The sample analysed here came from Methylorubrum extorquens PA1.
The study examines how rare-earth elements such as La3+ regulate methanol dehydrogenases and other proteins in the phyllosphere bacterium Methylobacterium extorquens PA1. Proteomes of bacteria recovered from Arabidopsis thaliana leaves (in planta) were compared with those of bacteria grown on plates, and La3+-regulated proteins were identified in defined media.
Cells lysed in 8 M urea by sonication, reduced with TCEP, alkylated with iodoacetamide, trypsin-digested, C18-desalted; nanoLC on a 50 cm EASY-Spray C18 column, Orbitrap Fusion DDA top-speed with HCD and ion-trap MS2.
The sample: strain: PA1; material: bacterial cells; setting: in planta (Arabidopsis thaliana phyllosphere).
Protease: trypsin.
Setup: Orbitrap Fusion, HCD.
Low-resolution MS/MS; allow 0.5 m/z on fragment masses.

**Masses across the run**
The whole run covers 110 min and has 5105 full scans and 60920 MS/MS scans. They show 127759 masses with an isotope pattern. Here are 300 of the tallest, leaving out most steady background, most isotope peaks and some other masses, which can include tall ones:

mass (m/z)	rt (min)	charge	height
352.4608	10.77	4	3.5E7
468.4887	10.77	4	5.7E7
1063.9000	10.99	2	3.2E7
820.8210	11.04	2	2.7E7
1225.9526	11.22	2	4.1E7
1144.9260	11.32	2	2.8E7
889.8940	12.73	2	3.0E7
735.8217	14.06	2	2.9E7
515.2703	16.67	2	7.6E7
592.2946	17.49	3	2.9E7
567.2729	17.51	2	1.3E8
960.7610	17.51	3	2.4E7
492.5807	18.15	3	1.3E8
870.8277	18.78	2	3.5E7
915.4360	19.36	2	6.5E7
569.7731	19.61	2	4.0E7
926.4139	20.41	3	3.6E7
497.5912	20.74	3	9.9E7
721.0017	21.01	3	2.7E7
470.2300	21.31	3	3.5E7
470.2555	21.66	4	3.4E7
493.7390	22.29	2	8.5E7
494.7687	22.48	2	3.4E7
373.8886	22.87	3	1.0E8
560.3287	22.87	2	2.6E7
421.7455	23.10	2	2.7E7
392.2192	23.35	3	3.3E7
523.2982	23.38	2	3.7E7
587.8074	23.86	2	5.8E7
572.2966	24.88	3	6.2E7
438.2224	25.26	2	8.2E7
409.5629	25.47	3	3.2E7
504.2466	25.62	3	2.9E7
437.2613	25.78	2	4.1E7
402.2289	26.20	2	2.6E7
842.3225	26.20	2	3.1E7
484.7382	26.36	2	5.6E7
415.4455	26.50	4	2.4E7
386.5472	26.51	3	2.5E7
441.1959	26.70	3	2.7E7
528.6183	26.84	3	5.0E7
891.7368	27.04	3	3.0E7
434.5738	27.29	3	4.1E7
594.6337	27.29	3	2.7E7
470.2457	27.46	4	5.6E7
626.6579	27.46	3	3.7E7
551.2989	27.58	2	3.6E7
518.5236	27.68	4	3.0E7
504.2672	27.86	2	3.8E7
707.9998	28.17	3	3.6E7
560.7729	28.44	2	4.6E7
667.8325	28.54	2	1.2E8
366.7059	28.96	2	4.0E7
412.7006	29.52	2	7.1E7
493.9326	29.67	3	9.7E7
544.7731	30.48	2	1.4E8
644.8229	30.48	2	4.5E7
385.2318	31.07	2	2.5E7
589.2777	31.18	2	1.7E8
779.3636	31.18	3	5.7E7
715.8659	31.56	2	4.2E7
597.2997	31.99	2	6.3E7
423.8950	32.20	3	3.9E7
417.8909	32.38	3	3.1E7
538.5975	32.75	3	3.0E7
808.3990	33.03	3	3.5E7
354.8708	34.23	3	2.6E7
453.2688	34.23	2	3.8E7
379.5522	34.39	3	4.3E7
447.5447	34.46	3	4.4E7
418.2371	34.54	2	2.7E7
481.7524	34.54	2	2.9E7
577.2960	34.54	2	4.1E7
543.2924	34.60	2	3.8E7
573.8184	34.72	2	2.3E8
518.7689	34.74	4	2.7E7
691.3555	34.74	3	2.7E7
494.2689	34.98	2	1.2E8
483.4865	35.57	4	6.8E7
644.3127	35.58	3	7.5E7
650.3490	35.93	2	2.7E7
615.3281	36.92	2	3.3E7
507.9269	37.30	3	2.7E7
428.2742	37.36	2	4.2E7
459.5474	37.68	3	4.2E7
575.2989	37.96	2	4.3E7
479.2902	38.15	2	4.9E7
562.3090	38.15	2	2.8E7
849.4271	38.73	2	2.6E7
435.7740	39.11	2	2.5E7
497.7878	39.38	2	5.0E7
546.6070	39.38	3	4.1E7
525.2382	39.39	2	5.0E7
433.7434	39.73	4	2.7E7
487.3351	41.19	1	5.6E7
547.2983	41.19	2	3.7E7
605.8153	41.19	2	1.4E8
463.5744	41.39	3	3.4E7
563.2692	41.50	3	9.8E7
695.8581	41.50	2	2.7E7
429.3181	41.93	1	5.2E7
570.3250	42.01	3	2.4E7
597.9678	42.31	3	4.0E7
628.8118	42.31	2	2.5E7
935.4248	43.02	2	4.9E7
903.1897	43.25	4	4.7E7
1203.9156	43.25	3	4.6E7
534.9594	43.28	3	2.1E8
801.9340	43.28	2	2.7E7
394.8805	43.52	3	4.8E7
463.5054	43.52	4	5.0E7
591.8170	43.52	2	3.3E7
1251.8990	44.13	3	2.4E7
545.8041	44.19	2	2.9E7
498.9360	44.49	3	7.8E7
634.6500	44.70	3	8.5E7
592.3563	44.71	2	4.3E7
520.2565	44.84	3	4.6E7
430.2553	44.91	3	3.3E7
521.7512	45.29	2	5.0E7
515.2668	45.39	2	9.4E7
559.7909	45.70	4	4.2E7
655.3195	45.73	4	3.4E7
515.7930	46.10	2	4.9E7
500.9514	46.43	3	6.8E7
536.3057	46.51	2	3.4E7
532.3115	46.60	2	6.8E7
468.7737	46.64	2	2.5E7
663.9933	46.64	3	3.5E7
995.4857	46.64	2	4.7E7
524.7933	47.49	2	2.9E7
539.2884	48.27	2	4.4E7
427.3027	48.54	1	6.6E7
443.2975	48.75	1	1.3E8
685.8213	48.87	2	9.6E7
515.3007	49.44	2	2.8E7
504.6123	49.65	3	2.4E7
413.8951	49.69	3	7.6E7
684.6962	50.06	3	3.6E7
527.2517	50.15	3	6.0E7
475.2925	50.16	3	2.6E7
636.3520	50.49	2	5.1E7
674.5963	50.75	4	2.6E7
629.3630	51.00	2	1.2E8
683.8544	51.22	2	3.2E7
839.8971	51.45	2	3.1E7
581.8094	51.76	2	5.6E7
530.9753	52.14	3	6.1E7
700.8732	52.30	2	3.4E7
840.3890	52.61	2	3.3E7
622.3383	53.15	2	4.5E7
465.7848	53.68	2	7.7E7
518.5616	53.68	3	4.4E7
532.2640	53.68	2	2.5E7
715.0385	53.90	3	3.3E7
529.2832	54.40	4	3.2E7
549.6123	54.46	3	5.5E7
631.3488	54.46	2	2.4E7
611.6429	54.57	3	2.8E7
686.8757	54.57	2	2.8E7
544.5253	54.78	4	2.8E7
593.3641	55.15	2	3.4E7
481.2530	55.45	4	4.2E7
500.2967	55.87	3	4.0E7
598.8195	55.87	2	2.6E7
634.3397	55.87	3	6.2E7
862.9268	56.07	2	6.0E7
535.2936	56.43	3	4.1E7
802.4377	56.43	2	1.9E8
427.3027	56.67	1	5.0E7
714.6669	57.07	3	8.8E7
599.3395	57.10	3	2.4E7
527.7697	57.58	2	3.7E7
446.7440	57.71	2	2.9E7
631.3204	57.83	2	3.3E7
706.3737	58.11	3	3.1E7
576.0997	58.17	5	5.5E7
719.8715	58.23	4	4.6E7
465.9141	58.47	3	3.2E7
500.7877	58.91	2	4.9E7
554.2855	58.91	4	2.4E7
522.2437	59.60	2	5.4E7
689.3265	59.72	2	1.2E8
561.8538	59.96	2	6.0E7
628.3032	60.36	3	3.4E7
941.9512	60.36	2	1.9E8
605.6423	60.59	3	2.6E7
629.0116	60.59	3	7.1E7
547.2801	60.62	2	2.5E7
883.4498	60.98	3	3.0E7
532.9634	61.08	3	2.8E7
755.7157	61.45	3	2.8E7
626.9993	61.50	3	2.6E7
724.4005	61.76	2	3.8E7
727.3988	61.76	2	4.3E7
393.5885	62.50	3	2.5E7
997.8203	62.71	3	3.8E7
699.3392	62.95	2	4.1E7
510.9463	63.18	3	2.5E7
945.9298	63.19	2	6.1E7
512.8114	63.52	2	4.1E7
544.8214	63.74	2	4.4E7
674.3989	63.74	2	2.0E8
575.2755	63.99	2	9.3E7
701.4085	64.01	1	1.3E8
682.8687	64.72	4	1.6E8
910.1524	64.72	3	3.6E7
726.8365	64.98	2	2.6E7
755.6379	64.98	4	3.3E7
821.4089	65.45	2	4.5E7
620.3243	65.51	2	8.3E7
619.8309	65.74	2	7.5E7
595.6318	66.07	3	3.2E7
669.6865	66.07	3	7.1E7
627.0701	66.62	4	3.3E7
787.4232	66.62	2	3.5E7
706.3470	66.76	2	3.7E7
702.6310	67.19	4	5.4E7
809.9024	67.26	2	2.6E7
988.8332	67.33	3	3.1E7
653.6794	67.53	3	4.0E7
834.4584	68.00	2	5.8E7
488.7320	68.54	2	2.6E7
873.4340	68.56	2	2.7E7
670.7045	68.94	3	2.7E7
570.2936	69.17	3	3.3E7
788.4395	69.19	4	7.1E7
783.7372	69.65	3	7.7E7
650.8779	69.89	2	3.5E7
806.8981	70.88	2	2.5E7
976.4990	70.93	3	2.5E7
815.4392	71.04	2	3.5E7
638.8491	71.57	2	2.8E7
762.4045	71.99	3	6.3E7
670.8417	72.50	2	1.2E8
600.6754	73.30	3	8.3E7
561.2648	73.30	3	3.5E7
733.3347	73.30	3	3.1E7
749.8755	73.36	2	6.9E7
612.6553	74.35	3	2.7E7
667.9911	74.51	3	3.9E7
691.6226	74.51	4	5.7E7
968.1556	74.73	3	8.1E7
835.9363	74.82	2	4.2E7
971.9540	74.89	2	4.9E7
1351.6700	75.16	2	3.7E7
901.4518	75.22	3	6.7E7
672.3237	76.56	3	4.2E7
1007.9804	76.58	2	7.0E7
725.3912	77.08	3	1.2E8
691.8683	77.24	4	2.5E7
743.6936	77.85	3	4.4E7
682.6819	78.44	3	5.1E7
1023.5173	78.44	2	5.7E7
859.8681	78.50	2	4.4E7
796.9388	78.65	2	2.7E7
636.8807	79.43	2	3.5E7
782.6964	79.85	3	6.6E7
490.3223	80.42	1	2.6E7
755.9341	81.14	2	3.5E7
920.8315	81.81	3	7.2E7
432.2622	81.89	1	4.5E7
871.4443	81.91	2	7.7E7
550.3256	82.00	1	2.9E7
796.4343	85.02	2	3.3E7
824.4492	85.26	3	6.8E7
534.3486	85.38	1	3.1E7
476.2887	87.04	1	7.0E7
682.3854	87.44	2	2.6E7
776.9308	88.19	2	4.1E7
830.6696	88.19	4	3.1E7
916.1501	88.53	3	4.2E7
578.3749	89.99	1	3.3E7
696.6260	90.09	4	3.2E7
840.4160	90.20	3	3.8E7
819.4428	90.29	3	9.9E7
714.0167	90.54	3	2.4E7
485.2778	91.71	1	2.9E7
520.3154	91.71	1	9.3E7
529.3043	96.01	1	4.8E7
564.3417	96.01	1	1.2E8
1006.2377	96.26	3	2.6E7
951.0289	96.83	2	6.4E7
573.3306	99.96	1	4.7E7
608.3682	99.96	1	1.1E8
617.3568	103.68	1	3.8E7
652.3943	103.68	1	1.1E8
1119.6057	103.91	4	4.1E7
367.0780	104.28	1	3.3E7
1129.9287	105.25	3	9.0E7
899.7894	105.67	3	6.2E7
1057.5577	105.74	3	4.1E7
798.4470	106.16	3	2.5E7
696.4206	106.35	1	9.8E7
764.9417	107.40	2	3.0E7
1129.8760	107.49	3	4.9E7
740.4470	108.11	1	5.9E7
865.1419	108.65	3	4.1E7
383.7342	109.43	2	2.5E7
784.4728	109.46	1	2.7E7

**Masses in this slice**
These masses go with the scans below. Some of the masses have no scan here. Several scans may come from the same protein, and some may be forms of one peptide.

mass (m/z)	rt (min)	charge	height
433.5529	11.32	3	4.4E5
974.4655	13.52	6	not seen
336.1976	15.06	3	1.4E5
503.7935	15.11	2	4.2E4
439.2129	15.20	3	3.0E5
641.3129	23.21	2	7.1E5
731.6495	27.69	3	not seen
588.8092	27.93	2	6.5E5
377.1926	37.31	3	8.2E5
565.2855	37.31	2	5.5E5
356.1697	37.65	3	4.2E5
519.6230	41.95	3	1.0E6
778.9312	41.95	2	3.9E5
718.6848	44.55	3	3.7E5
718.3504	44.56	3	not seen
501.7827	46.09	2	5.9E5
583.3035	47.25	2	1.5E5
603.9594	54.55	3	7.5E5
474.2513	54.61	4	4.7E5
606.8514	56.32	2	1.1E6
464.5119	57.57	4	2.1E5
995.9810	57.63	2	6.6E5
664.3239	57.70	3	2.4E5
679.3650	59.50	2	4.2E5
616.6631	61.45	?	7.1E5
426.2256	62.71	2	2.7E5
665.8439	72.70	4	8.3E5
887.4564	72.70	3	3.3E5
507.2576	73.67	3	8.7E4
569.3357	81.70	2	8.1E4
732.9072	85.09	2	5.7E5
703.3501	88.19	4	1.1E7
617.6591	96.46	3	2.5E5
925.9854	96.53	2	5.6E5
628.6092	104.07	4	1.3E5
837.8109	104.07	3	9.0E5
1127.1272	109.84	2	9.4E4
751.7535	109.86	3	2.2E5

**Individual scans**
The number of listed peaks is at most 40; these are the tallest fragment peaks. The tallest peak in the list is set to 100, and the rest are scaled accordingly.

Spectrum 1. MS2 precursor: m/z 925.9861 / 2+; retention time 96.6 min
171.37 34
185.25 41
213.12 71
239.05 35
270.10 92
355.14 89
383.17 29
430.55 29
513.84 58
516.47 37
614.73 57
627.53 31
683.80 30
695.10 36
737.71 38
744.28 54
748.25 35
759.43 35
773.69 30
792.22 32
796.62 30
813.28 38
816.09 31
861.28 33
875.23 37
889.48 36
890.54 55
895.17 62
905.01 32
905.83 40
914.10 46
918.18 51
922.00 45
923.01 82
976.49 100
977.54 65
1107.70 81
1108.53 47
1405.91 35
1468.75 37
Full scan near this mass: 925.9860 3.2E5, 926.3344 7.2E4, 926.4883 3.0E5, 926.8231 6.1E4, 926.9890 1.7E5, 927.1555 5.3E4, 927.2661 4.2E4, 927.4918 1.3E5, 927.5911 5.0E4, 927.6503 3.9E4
Peptide call: VIGIFTLMSNQMNLNR
How sure: good, 90%
From: Uncharacterized protein (KEC54_09160, A0AAX3WMQ6, Methylorubrum extorquens)
Ion assignments:
- 976.49: y8+
- 270.10: b3+
- 1107.70: y9+
- 213.12: b2+
- 977.54: y8+ 13C
- 744.28: b7+
- 1108.53: y9+ 13C
- 185.25: a2+
- 1468.75: y12+
- 516.47: y4+
- 889.48: y7+
- 383.17: b4+

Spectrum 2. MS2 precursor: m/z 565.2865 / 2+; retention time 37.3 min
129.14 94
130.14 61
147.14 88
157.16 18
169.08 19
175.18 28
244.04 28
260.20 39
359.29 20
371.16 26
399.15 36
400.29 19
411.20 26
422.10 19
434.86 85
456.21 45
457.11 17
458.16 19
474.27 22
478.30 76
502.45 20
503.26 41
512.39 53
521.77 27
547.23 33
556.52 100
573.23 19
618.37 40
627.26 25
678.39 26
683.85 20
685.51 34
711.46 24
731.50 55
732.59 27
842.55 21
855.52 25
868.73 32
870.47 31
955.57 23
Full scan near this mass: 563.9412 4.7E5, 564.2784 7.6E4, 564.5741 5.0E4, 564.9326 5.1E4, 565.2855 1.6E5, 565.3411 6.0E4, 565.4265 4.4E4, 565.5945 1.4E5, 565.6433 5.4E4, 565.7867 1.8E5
Peptide call: SSSHLDGWLK
How sure: firm, 99%
From: Carbamoyl phosphate synthase small chain (carA, B7KY50, Methylorubrum extorquens)
Ion assignments:
- 556.52: precursor-H2O++
- 129.14: y1-H2O+
- 147.14: y1+ or a2+
- 434.86: y7++
- 478.30: y8++
- 731.50: y6+
- 512.39: b5+
- 503.26: y4+
- 618.37: y5+
- 260.20: y2+
- 399.15: b4+
- 868.73: y7+
- 870.47: b8+
- 244.04: b3-H2O+
- 175.18: b2+
- 732.59: y6+ 13C
- 521.77: y9++
- 371.16: a4+
- 627.26: b6+
- 955.57: y8+
- 157.16: b2-H2O+

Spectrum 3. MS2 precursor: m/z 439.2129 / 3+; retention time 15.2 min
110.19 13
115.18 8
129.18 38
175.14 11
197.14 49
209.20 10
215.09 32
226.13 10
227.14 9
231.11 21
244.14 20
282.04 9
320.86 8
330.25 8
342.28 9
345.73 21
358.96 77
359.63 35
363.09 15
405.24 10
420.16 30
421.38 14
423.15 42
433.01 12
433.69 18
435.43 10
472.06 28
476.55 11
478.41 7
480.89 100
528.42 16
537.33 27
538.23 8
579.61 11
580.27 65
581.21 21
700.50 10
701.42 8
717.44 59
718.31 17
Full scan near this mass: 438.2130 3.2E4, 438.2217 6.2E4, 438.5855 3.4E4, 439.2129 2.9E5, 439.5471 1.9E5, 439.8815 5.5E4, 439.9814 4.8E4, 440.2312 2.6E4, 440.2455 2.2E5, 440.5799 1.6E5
Peptide call: ELIDKHC(+57.02)GGMR
How sure: firm, 99%
From: NADH-quinone oxidoreductase subunit F (nuoF, A0AAX3WMA2, Methylorubrum extorquens)
Ion assignments:
- 480.89: y8++
- 580.27: y5+
- 717.44: y6+
- 423.15: y7++
- 359.63: y6++
- 215.09: a2+
- 420.16: y4+
- 537.33: y9++
- 581.21: y5+ 13C
- 718.31: y6+ 13C
- 363.09: y3+
- 110.19: immonium H
- 175.14: y1+

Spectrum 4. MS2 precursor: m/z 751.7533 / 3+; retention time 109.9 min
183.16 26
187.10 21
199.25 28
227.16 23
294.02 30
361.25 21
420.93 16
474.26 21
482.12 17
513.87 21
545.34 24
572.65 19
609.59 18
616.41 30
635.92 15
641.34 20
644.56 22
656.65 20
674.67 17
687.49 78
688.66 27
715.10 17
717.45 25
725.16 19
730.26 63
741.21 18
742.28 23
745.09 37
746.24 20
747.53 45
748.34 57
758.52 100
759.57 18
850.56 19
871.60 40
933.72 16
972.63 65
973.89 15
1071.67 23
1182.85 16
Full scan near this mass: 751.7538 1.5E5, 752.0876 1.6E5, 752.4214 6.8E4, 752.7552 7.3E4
Peptide call: IITVNDLMGNPITIAAAAIWR
How sure: firm, 99%
From: SPFH domain-containing protein (KEC54_17270, A0AAX3W9V2, Methylorubrum extorquens)
Ion assignments:
- 758.52: y7+
- 687.49: y6+
- 972.63: y9+
- 748.34: b14++
- 871.60: y8+
- 616.41: y5+
- 199.25: a2+
- 688.66: y6+ 13C
- 545.34: y4+
- 1071.67: b10+
- 227.16: b2+
- 474.26: y3+
- 361.25: y2+
- 641.34: b12++
- 759.57: y7+ 13C
- 1182.85: y11+

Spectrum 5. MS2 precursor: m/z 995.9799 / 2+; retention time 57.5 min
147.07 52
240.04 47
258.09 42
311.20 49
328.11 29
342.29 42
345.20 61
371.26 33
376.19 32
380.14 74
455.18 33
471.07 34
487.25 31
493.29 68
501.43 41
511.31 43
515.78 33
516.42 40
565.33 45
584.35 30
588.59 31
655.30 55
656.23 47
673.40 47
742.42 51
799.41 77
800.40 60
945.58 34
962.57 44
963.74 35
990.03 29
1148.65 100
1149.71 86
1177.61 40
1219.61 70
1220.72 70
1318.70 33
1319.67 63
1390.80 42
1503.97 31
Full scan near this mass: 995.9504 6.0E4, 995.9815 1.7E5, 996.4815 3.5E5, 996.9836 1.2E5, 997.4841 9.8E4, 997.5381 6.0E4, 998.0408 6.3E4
Peptide call: EQAC(+57.02)LAVAGEYGPEGNVVK
How sure: firm, 99%
From: Uncharacterized protein (KEC54_09160, A0AAX3WMQ6, Methylorubrum extorquens)
Ion assignments:
- 1148.65: y11+
- 1149.71: y11+ 13C
- 799.41: y8+
- 1219.61: y12+
- 345.20: y3+
- 655.30: b6-H2O+
- 147.07: y1+
- 742.42: y7+
- 311.20: b3-H2O+
- 673.40: b6+
- 240.04: b2-H2O+
- 962.57: y9+
- 258.09: b2+
- 516.42: y5+
- 1318.70: y13+
- 584.35: b5-H2O+
- 328.11: y3-NH3+

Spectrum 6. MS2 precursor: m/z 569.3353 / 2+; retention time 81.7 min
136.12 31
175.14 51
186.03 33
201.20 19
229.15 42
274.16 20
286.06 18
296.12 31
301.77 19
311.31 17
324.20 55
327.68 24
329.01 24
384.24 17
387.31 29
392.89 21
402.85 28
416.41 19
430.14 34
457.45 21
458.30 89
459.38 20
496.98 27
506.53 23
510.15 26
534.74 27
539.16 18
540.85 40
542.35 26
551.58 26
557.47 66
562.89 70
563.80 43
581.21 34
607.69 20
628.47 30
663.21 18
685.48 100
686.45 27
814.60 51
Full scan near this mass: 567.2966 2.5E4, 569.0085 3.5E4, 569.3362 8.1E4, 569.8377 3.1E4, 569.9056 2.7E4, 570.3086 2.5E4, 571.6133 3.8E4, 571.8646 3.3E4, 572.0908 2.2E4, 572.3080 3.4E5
Peptide call: (-17.03)-QIVEGAVAIVR
How sure: firm, 99%
From: SPFH domain-containing protein (KEC54_17270, A0AAX3W9V2, Methylorubrum extorquens)
Ion assignments:
- 685.48: y7+
- 458.30: y4+
- 557.47: y5+
- 324.20: b3+
- 814.60: y8+
- 175.14: y1+
- 581.21: b6+
- 296.12: a3+
- 628.47: y6+
- 387.31: y3+
- 686.45: y7+ 13C
- 510.15: b5+
- 457.45: y9++
- 459.38: y4+ 13C
- 274.16: y2+

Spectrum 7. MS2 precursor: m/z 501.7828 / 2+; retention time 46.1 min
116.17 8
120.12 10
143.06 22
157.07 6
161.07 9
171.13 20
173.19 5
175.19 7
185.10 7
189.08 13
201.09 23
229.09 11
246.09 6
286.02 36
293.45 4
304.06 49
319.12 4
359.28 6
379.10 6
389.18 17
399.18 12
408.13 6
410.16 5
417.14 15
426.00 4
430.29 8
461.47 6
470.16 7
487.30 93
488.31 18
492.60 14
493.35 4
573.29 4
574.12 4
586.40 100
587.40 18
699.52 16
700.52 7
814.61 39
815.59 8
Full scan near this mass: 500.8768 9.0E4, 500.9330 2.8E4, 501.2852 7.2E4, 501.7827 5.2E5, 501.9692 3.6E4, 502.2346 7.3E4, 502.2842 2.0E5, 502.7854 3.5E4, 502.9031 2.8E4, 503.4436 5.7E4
Peptide call: STDIVGAIAR
How sure: firm, 99%
From: NADH-quinone oxidoreductase subunit F (nuoF, A0AAX3WMA2, Methylorubrum extorquens)
Ion assignments:
- 586.40: y6+
- 487.30: y5+
- 304.06: b3+
- 814.61: y8+
- 286.02: b3-H2O+
- 171.13: b2-H2O+
- 488.31: y5+ 13C
- 587.40: y6+ 13C
- 389.18: a4+
- 699.52: y7+
- 417.14: b4+
- 492.60: precursor-H2O++
- 189.08: b2+
- 399.18: b4-H2O+
- 229.09: y2-NH3+
- 161.07: a2+
- 430.29: y4+
- 815.59: y8+ 13C
- 700.52: y7+ 13C
- 175.19: y1+
- 470.16: y5-NH3+
- 246.09: y2+
- 359.28: y3+
- 157.07: y1-H2O+
- 573.29: b6+

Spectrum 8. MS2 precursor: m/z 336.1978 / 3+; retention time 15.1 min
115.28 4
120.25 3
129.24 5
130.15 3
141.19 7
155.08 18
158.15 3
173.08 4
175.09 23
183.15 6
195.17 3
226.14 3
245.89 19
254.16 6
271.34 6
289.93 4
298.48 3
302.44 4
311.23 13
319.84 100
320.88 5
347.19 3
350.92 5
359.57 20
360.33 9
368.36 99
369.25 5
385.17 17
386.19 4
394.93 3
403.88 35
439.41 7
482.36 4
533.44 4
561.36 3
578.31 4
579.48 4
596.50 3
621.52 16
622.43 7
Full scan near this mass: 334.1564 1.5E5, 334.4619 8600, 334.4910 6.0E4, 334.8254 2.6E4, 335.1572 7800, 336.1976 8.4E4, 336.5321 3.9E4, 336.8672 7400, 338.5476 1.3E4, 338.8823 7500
Peptide call: EAAPPRPIR
How sure: firm, 99%
From: Uncharacterized protein (KEC54_09160, A0AAX3WMQ6, Methylorubrum extorquens)
Ion assignments:
- 319.84: y5++
- 368.36: y6++
- 403.88: y7++
- 175.09: y1+
- 245.89: y6+++
- 385.17: y3+
- 439.41: y8++
- 183.15: b2-H2O+
- 254.16: b3-H2O+
- 173.08: a2+
- 386.19: y3+ 13C
- 158.15: y1-NH3+

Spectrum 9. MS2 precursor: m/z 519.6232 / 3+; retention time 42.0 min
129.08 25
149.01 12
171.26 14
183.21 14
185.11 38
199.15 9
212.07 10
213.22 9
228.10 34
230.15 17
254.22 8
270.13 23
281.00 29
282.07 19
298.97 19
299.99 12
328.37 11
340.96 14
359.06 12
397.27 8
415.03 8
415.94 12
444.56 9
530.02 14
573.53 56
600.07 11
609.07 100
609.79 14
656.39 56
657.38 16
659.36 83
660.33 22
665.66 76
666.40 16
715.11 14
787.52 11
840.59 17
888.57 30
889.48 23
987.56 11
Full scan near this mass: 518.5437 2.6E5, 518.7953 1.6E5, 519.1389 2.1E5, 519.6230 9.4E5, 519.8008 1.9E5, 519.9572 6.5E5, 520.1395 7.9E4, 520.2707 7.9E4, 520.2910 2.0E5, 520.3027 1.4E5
Peptide call: GAVIASAVTKPSNWR
How sure: firm, 99%
From: Carbamoyl phosphate synthase small chain (carA, B7KY50, Methylorubrum extorquens)
Ion assignments:
- 609.07: y11++
- 659.36: y5+
- 665.66: y12++
- 573.53: y10++
- 656.39: y12-H2O++
- 228.10: b3+
- 888.57: y7+
- 129.08: b2+
- 660.33: y5+ 13C
- 715.11: y13++
- 530.02: y9++
- 171.26: b4++
- 987.56: y8+
- 787.52: y6+

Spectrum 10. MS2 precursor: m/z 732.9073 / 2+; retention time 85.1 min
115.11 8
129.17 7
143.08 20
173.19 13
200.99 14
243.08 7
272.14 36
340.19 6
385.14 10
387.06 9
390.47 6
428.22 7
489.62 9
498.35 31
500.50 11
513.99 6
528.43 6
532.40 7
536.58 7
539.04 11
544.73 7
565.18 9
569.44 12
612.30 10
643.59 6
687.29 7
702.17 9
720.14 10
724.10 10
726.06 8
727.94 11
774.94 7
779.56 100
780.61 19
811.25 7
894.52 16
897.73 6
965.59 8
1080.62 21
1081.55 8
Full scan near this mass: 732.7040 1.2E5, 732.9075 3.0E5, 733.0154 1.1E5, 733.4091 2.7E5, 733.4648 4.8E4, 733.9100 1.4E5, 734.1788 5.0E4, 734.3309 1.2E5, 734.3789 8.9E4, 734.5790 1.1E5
Peptide call: AAEIDADPLAPLLR
How sure: firm, 99%
From: XdhC family protein (KEC54_06035, A0AAX3WID5, Methylorubrum extorquens)
Ion assignments:
- 779.56: y7+
- 272.14: b3+
- 498.35: y4+
- 1080.62: y10+
- 143.08: b2+
- 780.61: y7+ 13C
- 894.52: y8+
- 569.44: y5+
- 385.14: b4+
- 724.10: precursor-H2O++
- 965.59: y9+
- 115.11: a2+
- 1081.55: y10+ 13C
- 390.47: y7++

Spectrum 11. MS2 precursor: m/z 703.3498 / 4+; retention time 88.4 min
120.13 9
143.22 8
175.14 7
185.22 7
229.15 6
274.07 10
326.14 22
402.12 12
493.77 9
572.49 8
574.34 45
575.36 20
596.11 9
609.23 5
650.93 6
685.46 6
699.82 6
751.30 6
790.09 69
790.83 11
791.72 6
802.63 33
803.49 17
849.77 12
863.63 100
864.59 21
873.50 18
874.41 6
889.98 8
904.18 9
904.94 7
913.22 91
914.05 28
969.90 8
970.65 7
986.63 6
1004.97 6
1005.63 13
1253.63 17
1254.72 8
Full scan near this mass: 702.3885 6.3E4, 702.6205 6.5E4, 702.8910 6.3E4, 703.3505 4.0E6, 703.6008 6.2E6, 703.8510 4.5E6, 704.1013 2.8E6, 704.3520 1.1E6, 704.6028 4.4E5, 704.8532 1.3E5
Peptide call: not identified

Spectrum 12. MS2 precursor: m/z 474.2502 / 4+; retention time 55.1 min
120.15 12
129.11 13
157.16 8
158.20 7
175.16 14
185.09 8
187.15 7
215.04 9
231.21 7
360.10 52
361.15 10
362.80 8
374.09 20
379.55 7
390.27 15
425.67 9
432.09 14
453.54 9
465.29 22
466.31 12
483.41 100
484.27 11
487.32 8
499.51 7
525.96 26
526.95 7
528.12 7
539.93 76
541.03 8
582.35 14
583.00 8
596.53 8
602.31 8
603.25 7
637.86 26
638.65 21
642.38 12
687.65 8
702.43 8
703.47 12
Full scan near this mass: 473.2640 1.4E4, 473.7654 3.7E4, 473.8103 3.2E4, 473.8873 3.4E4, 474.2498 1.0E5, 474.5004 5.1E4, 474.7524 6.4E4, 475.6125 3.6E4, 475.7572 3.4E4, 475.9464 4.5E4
Peptide call: ADRDAIHADLITELGQR
How sure: firm, 99%
From: SPFH domain-containing protein (KEC54_17270, A0AAX3W9V2, Methylorubrum extorquens)
Ion assignments:
- 483.41: b9++
- 539.93: b10++
- 360.10: y3+
- 637.86: b12-H2O++
- 465.29: y8++
- 390.27: b7++
- 175.16: y1+
- 703.47: y6+
- 642.38: b6+
- 361.15: y3+ 13C
- 425.67: b8++
- 157.16: y1-H2O+
- 602.31: y5+
- 702.43: b13-H2O++
- 596.53: b11++
- 187.15: b2+

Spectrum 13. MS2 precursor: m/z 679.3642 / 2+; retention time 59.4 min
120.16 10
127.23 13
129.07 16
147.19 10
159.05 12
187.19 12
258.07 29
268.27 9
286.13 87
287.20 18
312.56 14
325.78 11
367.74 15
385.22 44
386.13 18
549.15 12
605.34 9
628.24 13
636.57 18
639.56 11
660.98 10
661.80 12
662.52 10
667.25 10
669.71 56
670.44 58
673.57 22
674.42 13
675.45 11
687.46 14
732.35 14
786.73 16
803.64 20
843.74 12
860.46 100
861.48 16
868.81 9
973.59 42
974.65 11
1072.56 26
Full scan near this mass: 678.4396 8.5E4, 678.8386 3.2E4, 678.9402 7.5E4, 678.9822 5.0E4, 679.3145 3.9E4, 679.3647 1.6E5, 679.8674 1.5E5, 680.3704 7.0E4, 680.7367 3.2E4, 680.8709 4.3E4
Peptide call: VWVLGAGNAVESR
How sure: firm, 99%
From: Efflux RND transporter periplasmic adaptor subunit (KEC54_07025, A0AAX3WK98, Methylorubrum extorquens)
Ion assignments:
- 860.46: y9+
- 286.13: b2+
- 670.44: precursor-H2O++
- 385.22: b3+
- 973.59: y10+
- 258.07: a2+
- 1072.56: y11+
- 861.48: y9+ 13C
- 732.35: y7+
- 159.05: immonium W
- 974.65: y10+ 13C
- 268.27: b2-H2O+

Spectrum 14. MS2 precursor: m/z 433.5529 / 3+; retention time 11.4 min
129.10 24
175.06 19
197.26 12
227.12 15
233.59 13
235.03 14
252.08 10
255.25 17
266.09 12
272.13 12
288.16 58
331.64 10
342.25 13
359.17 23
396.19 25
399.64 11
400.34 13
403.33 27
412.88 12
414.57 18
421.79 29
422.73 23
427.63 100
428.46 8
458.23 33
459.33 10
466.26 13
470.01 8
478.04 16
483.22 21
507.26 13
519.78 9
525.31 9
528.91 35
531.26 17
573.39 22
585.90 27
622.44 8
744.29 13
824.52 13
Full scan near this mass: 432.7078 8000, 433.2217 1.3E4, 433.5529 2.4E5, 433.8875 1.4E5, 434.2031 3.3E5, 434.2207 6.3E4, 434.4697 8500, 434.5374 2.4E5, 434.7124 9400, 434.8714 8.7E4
Peptide call: QNTRPEDVSPR
How sure: firm, 99%
From: Uncharacterized protein (KEC54_09160, A0AAX3WMQ6, Methylorubrum extorquens)
Ion assignments:
- 427.63: precursor-H2O+++
- 528.91: y9++
- 458.23: y4+
- 585.90: y10++
- 359.17: y3+
- 573.39: y5+
- 483.22: b4-NH3+
- 175.06: y1+
- 400.34: y7++
- 342.25: y3-NH3+
- 272.13: y2+
- 459.33: y4+ 13C

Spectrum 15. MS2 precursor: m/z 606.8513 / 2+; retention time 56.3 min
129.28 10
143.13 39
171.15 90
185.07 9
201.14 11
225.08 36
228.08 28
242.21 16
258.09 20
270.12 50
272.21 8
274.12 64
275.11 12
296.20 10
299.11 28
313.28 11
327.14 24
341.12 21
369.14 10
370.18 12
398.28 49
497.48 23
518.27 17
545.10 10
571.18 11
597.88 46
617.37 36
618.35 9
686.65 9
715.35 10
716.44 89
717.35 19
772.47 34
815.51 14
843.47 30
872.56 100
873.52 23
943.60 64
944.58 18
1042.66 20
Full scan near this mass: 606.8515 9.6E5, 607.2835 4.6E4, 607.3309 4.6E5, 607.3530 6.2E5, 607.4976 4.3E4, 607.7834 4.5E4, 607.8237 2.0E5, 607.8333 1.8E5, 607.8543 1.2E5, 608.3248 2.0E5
Peptide call: VAVAGVVVEDVR
How sure: firm, 99%
From: SPFH domain-containing protein (KEC54_17270, A0AAX3W9V2, Methylorubrum extorquens)
Ion assignments:
- 872.56: y8+
- 171.15: b2+
- 716.44: y6+
- 274.12: y2+
- 943.60: y9+
- 270.12: b3+
- 398.28: b5+
- 597.88: precursor-H2O++
- 143.13: a2+
- 617.37: y5+
- 497.48: b6+
- 873.52: y8+ 13C
- 341.12: b4+
- 1042.66: y10+
- 717.35: y6+ 13C
- 944.58: y9+ 13C
- 518.27: y4+
- 242.21: a3+
- 815.51: y7+
- 313.28: a4+
- 618.35: y5+ 13C

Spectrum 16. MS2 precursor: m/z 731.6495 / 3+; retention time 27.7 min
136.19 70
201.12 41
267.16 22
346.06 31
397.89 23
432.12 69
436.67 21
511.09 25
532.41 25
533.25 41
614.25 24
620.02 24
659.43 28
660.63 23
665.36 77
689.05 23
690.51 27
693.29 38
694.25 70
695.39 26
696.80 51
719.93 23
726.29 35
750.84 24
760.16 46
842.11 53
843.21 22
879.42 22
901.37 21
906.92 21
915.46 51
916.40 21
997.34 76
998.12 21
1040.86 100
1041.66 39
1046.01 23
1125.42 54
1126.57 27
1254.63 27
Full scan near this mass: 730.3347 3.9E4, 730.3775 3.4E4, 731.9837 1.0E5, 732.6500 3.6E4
Peptide call: ISYFYKHESC(+57.02)GQC(+57.02)TPC(+57.02)R
How sure: firm, 99%
From: NADH-quinone oxidoreductase subunit F (nuoF, A0AAX3WMA2, Methylorubrum extorquens)
Ion assignments:
- 1040.86: y16++
- 665.36: y15+++
- 997.34: y15++
- 694.25: y16+++
- 136.19: immonium Y
- 432.12: y3+
- 1125.42: y9+
- 842.11: y13++
- 915.46: y14++
- 760.16: y12++
- 533.25: y4+
- 201.12: b2+
- 693.29: y5+
- 1126.57: y9+ 13C
- 750.84: b12++
- 267.16: y4++

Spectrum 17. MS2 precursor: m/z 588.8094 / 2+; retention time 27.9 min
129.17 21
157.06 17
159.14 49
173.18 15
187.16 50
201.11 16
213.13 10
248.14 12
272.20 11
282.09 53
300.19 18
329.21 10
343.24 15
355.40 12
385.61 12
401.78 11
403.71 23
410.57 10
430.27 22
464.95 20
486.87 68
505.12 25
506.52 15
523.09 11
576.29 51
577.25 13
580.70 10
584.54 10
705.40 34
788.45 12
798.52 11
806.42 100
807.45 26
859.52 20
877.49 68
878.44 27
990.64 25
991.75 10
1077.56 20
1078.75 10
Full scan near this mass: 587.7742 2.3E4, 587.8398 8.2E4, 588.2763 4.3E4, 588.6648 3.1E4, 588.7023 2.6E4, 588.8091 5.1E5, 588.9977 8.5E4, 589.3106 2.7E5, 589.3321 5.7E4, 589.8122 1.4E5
Peptide call: VSLATEAQETK
How sure: firm, 99%
From: SPFH domain-containing protein (KEC54_17270, A0AAX3W9V2, Methylorubrum extorquens)
Ion assignments:
- 806.42: y7+
- 877.49: y8+
- 486.87: y9-H2O++
- 282.09: b3-H2O+
- 576.29: y5+
- 187.16: b2+
- 159.14: a2+
- 705.40: y6+
- 878.44: y8+ 13C
- 807.45: y7+ 13C
- 990.64: y9+
- 403.71: y7++
- 430.27: y8-H2O++
- 129.17: y1-H2O+
- 1077.56: y10+
- 859.52: y8-H2O+
- 300.19: b3+
- 343.24: a4+
- 577.25: y5+ 13C
- 788.45: y7-H2O+
- 248.14: y2+
- 272.20: a3+
- 991.75: y9+ 13C
- 1078.75: y10+ 13C

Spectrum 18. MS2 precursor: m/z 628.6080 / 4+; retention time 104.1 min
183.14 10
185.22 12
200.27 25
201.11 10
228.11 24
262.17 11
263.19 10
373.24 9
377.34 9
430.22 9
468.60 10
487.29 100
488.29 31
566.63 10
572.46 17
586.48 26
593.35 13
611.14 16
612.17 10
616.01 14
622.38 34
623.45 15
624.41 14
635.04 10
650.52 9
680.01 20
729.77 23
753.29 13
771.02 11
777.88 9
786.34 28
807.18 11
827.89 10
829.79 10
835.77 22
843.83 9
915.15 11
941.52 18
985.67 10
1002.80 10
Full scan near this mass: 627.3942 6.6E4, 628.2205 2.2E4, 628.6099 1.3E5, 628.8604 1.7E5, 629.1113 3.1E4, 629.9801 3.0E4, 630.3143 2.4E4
Relative to scan 7, this peptide measures about 1508.85 Da heavier. Recurring here: scan 7's y4+, y5+ and y6+.
Peptide call: NLGSGLGTAAVIVLDKSTDIVGAIAR
How sure: firm, 99%
From: NADH-quinone oxidoreductase subunit F (nuoF, A0AAX3WMA2, Methylorubrum extorquens)
Ion assignments:
- 487.29: y5+
- 488.29: y5+ 13C
- 786.34: y15++
- 586.48: y6+
- 200.27: a2+
- 228.11: b2+
- 729.77: y14++
- 835.77: y16++
- 680.01: y13++
- 941.52: b11+
- 753.29: b9-H2O+
- 985.67: y20++
- 430.22: y4+

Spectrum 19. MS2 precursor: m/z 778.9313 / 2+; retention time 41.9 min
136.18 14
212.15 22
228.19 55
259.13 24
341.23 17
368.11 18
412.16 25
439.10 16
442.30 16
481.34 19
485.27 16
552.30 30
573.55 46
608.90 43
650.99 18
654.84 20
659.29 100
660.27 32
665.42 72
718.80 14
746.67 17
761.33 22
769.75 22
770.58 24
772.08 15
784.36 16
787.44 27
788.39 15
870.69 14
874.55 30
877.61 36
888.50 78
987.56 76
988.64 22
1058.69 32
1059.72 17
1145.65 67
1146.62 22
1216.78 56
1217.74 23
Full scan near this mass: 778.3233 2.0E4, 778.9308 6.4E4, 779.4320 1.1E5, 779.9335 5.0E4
Same neutral mass as scan 9, in a different charge state and at about the same time. Shared peaks include scan 9's b3+, y5+, y6+, y7+, y8+, y10++, y11++ and y12++.
Peptide call: GAVIASAVTKPSNWR
How sure: firm, 99%
From: Carbamoyl phosphate synthase small chain (carA, B7KY50, Methylorubrum extorquens)
Ion assignments:
- 659.29: y5+
- 888.50: y7+
- 987.56: y8+
- 665.42: y12++
- 1145.65: y10+
- 1216.78: y11+
- 228.19: b3+
- 573.55: y10++
- 608.90: y11++
- 1058.69: y9+
- 660.27: y5+ 13C
- 552.30: b7-H2O+
- 787.44: y6+
- 412.16: b5+
- 1217.74: y11+ 13C
- 988.64: y8+ 13C
- 1146.62: y10+ 13C
- 481.34: b6-H2O+
- 1059.72: y9+ 13C
- 341.23: b4+
- 485.27: y8-H2O++
- 788.39: y6+ 13C

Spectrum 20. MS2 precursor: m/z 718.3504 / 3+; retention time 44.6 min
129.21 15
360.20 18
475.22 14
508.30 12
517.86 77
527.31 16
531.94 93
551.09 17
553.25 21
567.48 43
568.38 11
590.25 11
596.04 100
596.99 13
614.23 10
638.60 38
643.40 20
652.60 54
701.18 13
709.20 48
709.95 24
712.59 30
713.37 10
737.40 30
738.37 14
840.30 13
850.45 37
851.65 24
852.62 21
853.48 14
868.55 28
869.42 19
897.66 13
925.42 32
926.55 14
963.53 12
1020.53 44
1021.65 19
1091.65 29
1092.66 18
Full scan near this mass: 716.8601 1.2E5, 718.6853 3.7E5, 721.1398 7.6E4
Peptide call: RLEQPEDGHAGILFDDQGR
How sure: firm, 99%
From: SPFH domain-containing protein (KEC54_17270, A0AAX3W9V2, Methylorubrum extorquens)
Ion assignments:
- 596.04: b11++
- 531.94: b9++
- 652.60: b12++
- 709.20: b13++
- 1020.53: y9+
- 567.48: b10++
- 850.45: y7+
- 925.42: b8+
- 712.59: precursor-H2O+++
- 737.40: y6+
- 1091.65: y10+
- 868.55: b7+
- 643.40: y12++ or b12-H2O++
- 1021.65: y9+ 13C
- 869.42: b7+ 13C
- 1092.66: y10+ 13C
- 360.20: y3+
- 527.31: b4+
- 129.21: a1+
- 475.22: y4+
- 738.37: y6+ 13C
- 926.55: b8+ 13C
- 897.66: b16++
- 701.18: y13++
- 963.53: y8+
- 590.25: y5+

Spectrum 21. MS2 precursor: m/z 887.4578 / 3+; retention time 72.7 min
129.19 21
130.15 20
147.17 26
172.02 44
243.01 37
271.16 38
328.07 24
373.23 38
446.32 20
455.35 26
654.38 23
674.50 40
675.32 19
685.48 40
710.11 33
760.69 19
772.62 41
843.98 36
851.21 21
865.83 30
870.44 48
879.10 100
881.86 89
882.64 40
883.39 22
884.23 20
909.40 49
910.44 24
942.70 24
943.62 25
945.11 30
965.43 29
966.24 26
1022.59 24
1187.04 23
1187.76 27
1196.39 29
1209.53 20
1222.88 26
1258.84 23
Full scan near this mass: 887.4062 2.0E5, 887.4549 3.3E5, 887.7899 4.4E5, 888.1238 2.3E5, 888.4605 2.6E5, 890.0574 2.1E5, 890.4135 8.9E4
Peptide call: MLADQDRIFTNLYGLHSPGLEAAK
How sure: good, 90%
From: NADH-quinone oxidoreductase subunit F (nuoF, A0AAX3WMA2, Methylorubrum extorquens)
Ion assignments:
- 881.86: precursor-H2O+++
- 909.40: y9+
- 772.62: y8+
- 685.48: y7+
- 674.50: b6+
- 271.16: y3-H2O+
- 843.98: y23+++
- 710.11: b12++
- 945.11: b16++
- 147.17: y1+
- 455.35: y9++
- 943.62: b8+
- 1022.59: y10+
- 910.44: y9+ 13C
- 1187.04: b21++
- 129.19: y1-H2O+
- 675.32: b6+ 13C

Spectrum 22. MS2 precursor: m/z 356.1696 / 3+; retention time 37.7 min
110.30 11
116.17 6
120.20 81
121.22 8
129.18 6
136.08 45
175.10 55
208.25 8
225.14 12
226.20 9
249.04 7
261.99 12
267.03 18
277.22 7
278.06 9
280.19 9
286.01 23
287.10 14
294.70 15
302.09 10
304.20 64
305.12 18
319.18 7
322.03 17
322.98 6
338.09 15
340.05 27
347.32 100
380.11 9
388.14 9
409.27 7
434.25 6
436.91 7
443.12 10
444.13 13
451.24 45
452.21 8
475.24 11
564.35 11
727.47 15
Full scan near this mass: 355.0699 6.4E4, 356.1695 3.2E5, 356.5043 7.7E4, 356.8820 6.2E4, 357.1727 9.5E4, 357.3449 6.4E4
Peptide call: DSHYLFER
How sure: firm, 99%
From: Carbamoyl phosphate synthase small chain (carA, B7KY50, Methylorubrum extorquens)
Ion assignments:
- 120.20: immonium F
- 304.20: y2+
- 175.10: y1+
- 451.24: y3+
- 136.08: immonium Y
- 340.05: b3+
- 727.47: y5+
- 564.35: y4+
- 452.21: y3+ 13C
- 434.25: y3-NH3+

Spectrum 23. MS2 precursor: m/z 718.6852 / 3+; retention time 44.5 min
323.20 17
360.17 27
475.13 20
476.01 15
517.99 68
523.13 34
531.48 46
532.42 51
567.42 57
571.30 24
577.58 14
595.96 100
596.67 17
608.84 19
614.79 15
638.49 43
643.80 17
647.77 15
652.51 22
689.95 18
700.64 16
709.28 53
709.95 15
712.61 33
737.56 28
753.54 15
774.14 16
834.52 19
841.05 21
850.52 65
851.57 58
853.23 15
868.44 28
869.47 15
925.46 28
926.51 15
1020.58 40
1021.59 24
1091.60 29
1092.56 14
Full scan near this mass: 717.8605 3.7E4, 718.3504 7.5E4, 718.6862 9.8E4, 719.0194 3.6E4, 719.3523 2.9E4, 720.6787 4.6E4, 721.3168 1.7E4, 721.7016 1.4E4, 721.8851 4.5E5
Peptide call: RLEQPEDGHAGILFDDQGR with an M+1 precursor
How sure: firm, 99%
From: SPFH domain-containing protein (KEC54_17270, A0AAX3W9V2, Methylorubrum extorquens)
Ion assignments:
- 595.96: b11++
- 850.52: y7+
- 567.42: b10++
- 709.28: b13++
- 1020.58: y9+
- 712.61: precursor-H2O+++
- 1091.60: y10+
- 868.44: b7+
- 925.46: b8+
- 360.17: y3+
- 1021.59: y9+ 13C
- 652.51: b12++
- 475.13: y4+
- 614.79: y11++
- 926.51: b8+ 13C
- 869.47: b7+ 13C
- 753.54: b6+
- 1092.56: y10+ 13C

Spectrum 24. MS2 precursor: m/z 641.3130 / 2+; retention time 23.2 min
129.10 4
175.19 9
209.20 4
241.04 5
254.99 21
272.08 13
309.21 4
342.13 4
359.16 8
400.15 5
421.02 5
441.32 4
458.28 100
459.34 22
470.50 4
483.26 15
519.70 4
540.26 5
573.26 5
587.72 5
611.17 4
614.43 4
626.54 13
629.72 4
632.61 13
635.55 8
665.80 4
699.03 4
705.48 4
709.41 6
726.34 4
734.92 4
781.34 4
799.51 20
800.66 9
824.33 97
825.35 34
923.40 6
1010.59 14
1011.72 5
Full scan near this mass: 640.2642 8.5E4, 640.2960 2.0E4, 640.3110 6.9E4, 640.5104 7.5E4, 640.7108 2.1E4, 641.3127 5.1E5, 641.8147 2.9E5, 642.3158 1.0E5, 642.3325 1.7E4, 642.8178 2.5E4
Against scan 14, the neutral mass is about 17.03 Da lighter. Shared peaks include that scan's y1+, y2+, y3+, y4+, y5+ and y7++.
Peptide call: (-17.03)-QNTRPEDVSPR
How sure: firm, 99%
From: Uncharacterized protein (KEC54_09160, A0AAX3WMQ6, Methylorubrum extorquens)
Ion assignments:
- 458.28: y4+
- 824.33: b7+
- 825.35: b7+ 13C
- 459.34: y4+ 13C
- 799.51: y7+
- 483.26: b4+
- 1010.59: b9+
- 632.61: precursor-H2O++
- 272.08: y2+
- 175.19: y1+
- 800.66: y7+ 13C
- 359.16: y3+
- 709.41: b6+
- 923.40: b8+
- 573.26: y5+
- 1011.72: b9+ 13C
- 400.15: y7++
- 441.32: y4-NH3+
- 209.20: b2-NH3+
- 781.34: y7-H2O+
- 342.13: y3-NH3+
- 309.21: b3-H2O+

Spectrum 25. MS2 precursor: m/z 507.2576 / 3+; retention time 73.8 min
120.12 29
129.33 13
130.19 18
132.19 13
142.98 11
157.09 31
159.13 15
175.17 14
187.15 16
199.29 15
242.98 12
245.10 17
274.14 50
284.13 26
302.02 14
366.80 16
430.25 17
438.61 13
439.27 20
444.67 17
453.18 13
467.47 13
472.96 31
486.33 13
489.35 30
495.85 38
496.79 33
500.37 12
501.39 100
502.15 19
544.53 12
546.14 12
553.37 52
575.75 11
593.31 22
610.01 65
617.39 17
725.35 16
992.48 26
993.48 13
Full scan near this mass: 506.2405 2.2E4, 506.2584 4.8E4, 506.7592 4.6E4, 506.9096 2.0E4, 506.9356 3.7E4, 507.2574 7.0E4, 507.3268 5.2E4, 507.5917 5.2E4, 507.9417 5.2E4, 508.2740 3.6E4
Peptide call: DWIIDEMKGSGLR
How sure: firm, 99%
From: NADH-quinone oxidoreductase subunit F (nuoF, A0AAX3WMA2, Methylorubrum extorquens)
Ion assignments:
- 501.39: precursor-H2O+++
- 610.01: y11++
- 553.37: y10++
- 274.14: a2+
- 157.09: y1-H2O+
- 489.35: y5+
- 284.13: b2-H2O+
- 992.48: y9+
- 439.27: y8++
- 617.39: y6+
- 430.25: y8-H2O++
- 159.13: immonium W
- 175.17: y1+
- 302.02: b2+
- 993.48: y9+ 13C
- 500.37: a4+
- 544.53: y10-H2O++ or b9++

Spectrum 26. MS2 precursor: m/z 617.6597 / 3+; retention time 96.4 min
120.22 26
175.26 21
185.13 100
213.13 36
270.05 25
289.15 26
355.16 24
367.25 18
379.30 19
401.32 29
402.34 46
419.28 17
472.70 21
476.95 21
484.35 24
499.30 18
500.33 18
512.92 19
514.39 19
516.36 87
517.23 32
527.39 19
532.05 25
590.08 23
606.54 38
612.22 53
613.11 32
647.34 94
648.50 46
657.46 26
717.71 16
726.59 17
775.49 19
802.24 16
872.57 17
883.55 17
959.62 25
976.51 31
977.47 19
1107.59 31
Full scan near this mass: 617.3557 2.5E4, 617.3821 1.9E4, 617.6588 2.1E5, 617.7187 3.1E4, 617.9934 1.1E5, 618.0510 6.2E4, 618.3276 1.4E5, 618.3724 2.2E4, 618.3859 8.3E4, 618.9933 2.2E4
The same neutral mass as scan 1, in a different charge state and at about the same time. Recurring here: that scan's b2+, b3+, y4+, y8+ and y9+.
Peptide call: VIGIFTLMSNQMNLNR
How sure: firm, 99%
From: Uncharacterized protein (KEC54_09160, A0AAX3WMQ6, Methylorubrum extorquens)
Ion assignments:
- 185.13: a2+
- 647.34: y5+
- 516.36: y4+
- 648.50: y5+ 13C
- 402.34: y3+
- 213.13: b2+
- 517.23: y4+ 13C
- 976.51: y8+
- 1107.59: y9+
- 120.22: immonium F
- 289.15: y2+
- 270.05: b3+
- 175.26: y1+
- 977.47: y8+ 13C
- 775.49: y6+
- 499.30: y4-NH3+
- 726.59: b7-H2O+ or y12-NH3++
- 872.57: y7-NH3+

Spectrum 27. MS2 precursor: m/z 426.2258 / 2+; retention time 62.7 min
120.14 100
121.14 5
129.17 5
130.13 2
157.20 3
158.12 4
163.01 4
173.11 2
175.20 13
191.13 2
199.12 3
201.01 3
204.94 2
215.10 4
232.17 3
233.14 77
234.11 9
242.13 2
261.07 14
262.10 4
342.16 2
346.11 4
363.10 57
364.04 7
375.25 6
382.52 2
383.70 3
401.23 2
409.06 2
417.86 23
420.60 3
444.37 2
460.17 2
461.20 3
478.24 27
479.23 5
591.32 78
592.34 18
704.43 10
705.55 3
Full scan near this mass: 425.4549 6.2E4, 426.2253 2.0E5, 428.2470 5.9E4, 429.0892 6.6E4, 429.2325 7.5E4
Peptide call: FLLDMGR
How sure: firm, 99%
From: NADH-quinone oxidoreductase subunit F (nuoF, A0AAX3WMA2, Methylorubrum extorquens)
Ion assignments:
- 591.32: y5+
- 233.14: a2+
- 363.10: y3+
- 478.24: y4+
- 592.34: y5+ 13C
- 261.07: b2+
- 175.20: y1+
- 704.43: y6+
- 364.04: y3+ 13C
- 479.23: y4+ 13C
- 158.12: y1-NH3+
- 215.10: y2-NH3+
- 157.20: y1-H2O+
- 232.17: y2+
- 461.20: y4-NH3+
- 705.55: y6+ 13C
- 460.17: y4-H2O+

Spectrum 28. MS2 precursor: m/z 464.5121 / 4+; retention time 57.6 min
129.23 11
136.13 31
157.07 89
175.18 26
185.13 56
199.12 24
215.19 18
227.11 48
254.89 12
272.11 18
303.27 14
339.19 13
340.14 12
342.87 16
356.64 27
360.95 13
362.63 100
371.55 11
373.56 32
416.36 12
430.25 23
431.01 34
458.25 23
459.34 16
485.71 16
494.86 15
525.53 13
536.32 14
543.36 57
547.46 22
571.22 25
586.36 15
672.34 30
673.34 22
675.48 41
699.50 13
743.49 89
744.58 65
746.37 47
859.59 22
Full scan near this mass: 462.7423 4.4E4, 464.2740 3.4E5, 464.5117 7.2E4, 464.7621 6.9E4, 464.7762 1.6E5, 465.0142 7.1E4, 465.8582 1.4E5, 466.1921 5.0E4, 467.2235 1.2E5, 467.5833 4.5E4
Peptide call: ITHLAYAPEIAGAMLKR
How sure: firm, 99%
From: SPFH domain-containing protein (KEC54_17270, A0AAX3W9V2, Methylorubrum extorquens)
Ion assignments:
- 362.63: y10+++
- 157.07: y1-H2O+
- 543.36: y10++
- 746.37: y7+
- 675.48: y6+
- 136.13: immonium Y
- 175.18: y1+
- 430.25: y8++
- 859.59: y8+
- 547.46: y4+
- 215.19: b2+
- 494.86: y9++
- 536.32: b5+
- 303.27: y2+
- 699.50: b6+
- 416.36: y3+

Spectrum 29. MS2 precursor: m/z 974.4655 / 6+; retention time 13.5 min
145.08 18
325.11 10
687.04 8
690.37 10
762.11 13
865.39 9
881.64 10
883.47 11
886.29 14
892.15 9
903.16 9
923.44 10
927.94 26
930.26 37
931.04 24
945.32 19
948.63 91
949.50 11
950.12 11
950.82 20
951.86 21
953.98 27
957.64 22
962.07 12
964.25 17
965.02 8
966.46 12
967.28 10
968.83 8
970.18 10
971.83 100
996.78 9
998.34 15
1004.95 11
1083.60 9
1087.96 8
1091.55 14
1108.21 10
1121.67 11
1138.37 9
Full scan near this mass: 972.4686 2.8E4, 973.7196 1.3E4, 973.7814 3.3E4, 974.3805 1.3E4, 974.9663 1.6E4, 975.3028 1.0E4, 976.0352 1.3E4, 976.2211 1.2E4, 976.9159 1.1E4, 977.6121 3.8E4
Peptide call: no peptide assigned

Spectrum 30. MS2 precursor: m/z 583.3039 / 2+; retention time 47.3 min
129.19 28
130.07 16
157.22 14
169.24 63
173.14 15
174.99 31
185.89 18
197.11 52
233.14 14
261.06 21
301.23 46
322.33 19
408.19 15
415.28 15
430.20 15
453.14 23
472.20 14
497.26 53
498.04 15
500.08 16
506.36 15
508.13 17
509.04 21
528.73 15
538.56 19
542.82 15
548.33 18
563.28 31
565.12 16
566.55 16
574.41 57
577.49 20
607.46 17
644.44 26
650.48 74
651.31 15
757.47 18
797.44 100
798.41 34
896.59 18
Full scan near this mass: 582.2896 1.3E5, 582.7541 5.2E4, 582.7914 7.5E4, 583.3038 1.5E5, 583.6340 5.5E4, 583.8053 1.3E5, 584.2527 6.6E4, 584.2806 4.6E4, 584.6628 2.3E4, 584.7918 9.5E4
Peptide call: ATPVFSPYAGR
How sure: firm, 99%
From: Efflux RND transporter periplasmic adaptor subunit (KEC54_07025, A0AAX3WK98, Methylorubrum extorquens)
Ion assignments:
- 797.44: y7+
- 650.48: y6+
- 574.41: precursor-H2O++
- 497.26: y9++
- 798.41: y7+ 13C
- 563.28: y5+
- 174.99: y1+
- 896.59: y8+
- 651.31: y6+ 13C
- 173.14: b2+
- 157.22: y1-H2O+

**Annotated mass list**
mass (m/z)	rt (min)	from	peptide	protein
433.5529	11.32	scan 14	QNTRPEDVSPR	Uncharacterized protein (A0AAX3WMQ6)
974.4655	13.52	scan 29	unknown	-
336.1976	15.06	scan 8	EAAPPRPIR	Uncharacterized protein (A0AAX3WMQ6)
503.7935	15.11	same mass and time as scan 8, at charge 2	EAAPPRPIR	Uncharacterized protein (A0AAX3WMQ6)
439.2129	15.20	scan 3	ELIDKHC(+57.02)GGMR	nuoF
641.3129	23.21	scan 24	(-17.03)-QNTRPEDVSPR	Uncharacterized protein (A0AAX3WMQ6)
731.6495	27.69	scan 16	ISYFYKHESC(+57.02)GQC(+57.02)TPC(+57.02)R	nuoF
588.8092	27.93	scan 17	VSLATEAQETK	SPFH domain-containing protein (A0AAX3W9V2)
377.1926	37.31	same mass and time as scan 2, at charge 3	SSSHLDGWLK	carA
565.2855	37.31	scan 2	SSSHLDGWLK	carA
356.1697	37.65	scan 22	DSHYLFER	carA
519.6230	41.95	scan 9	GAVIASAVTKPSNWR	carA
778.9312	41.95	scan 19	GAVIASAVTKPSNWR	carA
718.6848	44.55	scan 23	RLEQPEDGHAGILFDDQGR with an M+1 precursor	SPFH domain-containing protein (A0AAX3W9V2)
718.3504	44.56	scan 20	RLEQPEDGHAGILFDDQGR	SPFH domain-containing protein (A0AAX3W9V2)
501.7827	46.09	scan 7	STDIVGAIAR	nuoF
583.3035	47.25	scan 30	ATPVFSPYAGR	Efflux RND transporter periplasmic adaptor subunit (A0AAX3WK98)
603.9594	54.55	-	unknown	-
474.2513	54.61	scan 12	ADRDAIHADLITELGQR	SPFH domain-containing protein (A0AAX3W9V2)
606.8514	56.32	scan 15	VAVAGVVVEDVR	SPFH domain-containing protein (A0AAX3W9V2)
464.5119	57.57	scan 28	ITHLAYAPEIAGAMLKR	SPFH domain-containing protein (A0AAX3W9V2)
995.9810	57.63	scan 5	EQAC(+57.02)LAVAGEYGPEGNVVK	Uncharacterized protein (A0AAX3WMQ6)
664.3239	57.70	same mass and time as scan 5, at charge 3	EQAC(+57.02)LAVAGEYGPEGNVVK	Uncharacterized protein (A0AAX3WMQ6)
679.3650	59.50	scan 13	VWVLGAGNAVESR	Efflux RND transporter periplasmic adaptor subunit (A0AAX3WK98)
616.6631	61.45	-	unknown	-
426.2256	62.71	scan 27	FLLDMGR	nuoF
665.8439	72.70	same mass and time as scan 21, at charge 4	MLADQDRIFTNLYGLHSPGLEAAK	nuoF
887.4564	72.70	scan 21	MLADQDRIFTNLYGLHSPGLEAAK	nuoF
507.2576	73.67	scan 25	DWIIDEMKGSGLR	nuoF
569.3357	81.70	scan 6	(-17.03)-QIVEGAVAIVR	SPFH domain-containing protein (A0AAX3W9V2)
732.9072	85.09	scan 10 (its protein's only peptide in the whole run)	AAEIDADPLAPLLR	XdhC family protein (A0AAX3WID5) (rests on one peptide)
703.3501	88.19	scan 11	unknown	-
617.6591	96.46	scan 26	VIGIFTLMSNQMNLNR	Uncharacterized protein (A0AAX3WMQ6)
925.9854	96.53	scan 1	VIGIFTLMSNQMNLNR	Uncharacterized protein (A0AAX3WMQ6)
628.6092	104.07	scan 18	NLGSGLGTAAVIVLDKSTDIVGAIAR	nuoF
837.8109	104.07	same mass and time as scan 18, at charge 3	NLGSGLGTAAVIVLDKSTDIVGAIAR	nuoF
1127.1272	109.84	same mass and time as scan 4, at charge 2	IITVNDLMGNPITIAAAAIWR	SPFH domain-containing protein (A0AAX3W9V2)
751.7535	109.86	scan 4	IITVNDLMGNPITIAAAAIWR	SPFH domain-containing protein (A0AAX3W9V2)

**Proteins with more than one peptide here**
- Scans 1, 5, 8, 14, 24 and 26: 4 peptides of Uncharacterized protein (KEC54_09160, A0AAX3WMQ6, Methylorubrum extorquens). These scans cover residues 47-55, 92-102 and 109-143 of its 165 residues.
- Scans 2, 9, 19 and 22: 3 peptides of Carbamoyl phosphate synthase small chain (carA, B7KY50, Methylorubrum extorquens). These scans cover residues 111-135 and 395-402 of its 416 residues.
- Scans 3, 7, 16, 18, 21, 25 and 27: 7 peptides of NADH-quinone oxidoreductase subunit F (nuoF, A0AAX3WMA2, Methylorubrum extorquens). These scans cover residues 1-24, 34-53, 264-274 and 310-352 of its 433 residues.
- Scans 4, 6, 12, 15, 17, 20, 23 and 28: 7 peptides of SPFH domain-containing protein (KEC54_17270, A0AAX3W9V2, Methylorubrum extorquens). These scans cover residues 108-139, 205-250, 262-272 and 277-295 of its 322 residues.
- Scans 13 and 30: 2 peptides of Efflux RND transporter periplasmic adaptor subunit (KEC54_07025, A0AAX3WK98, Methylorubrum extorquens). These scans cover residues 97-107 and 365-377 of its 417 residues.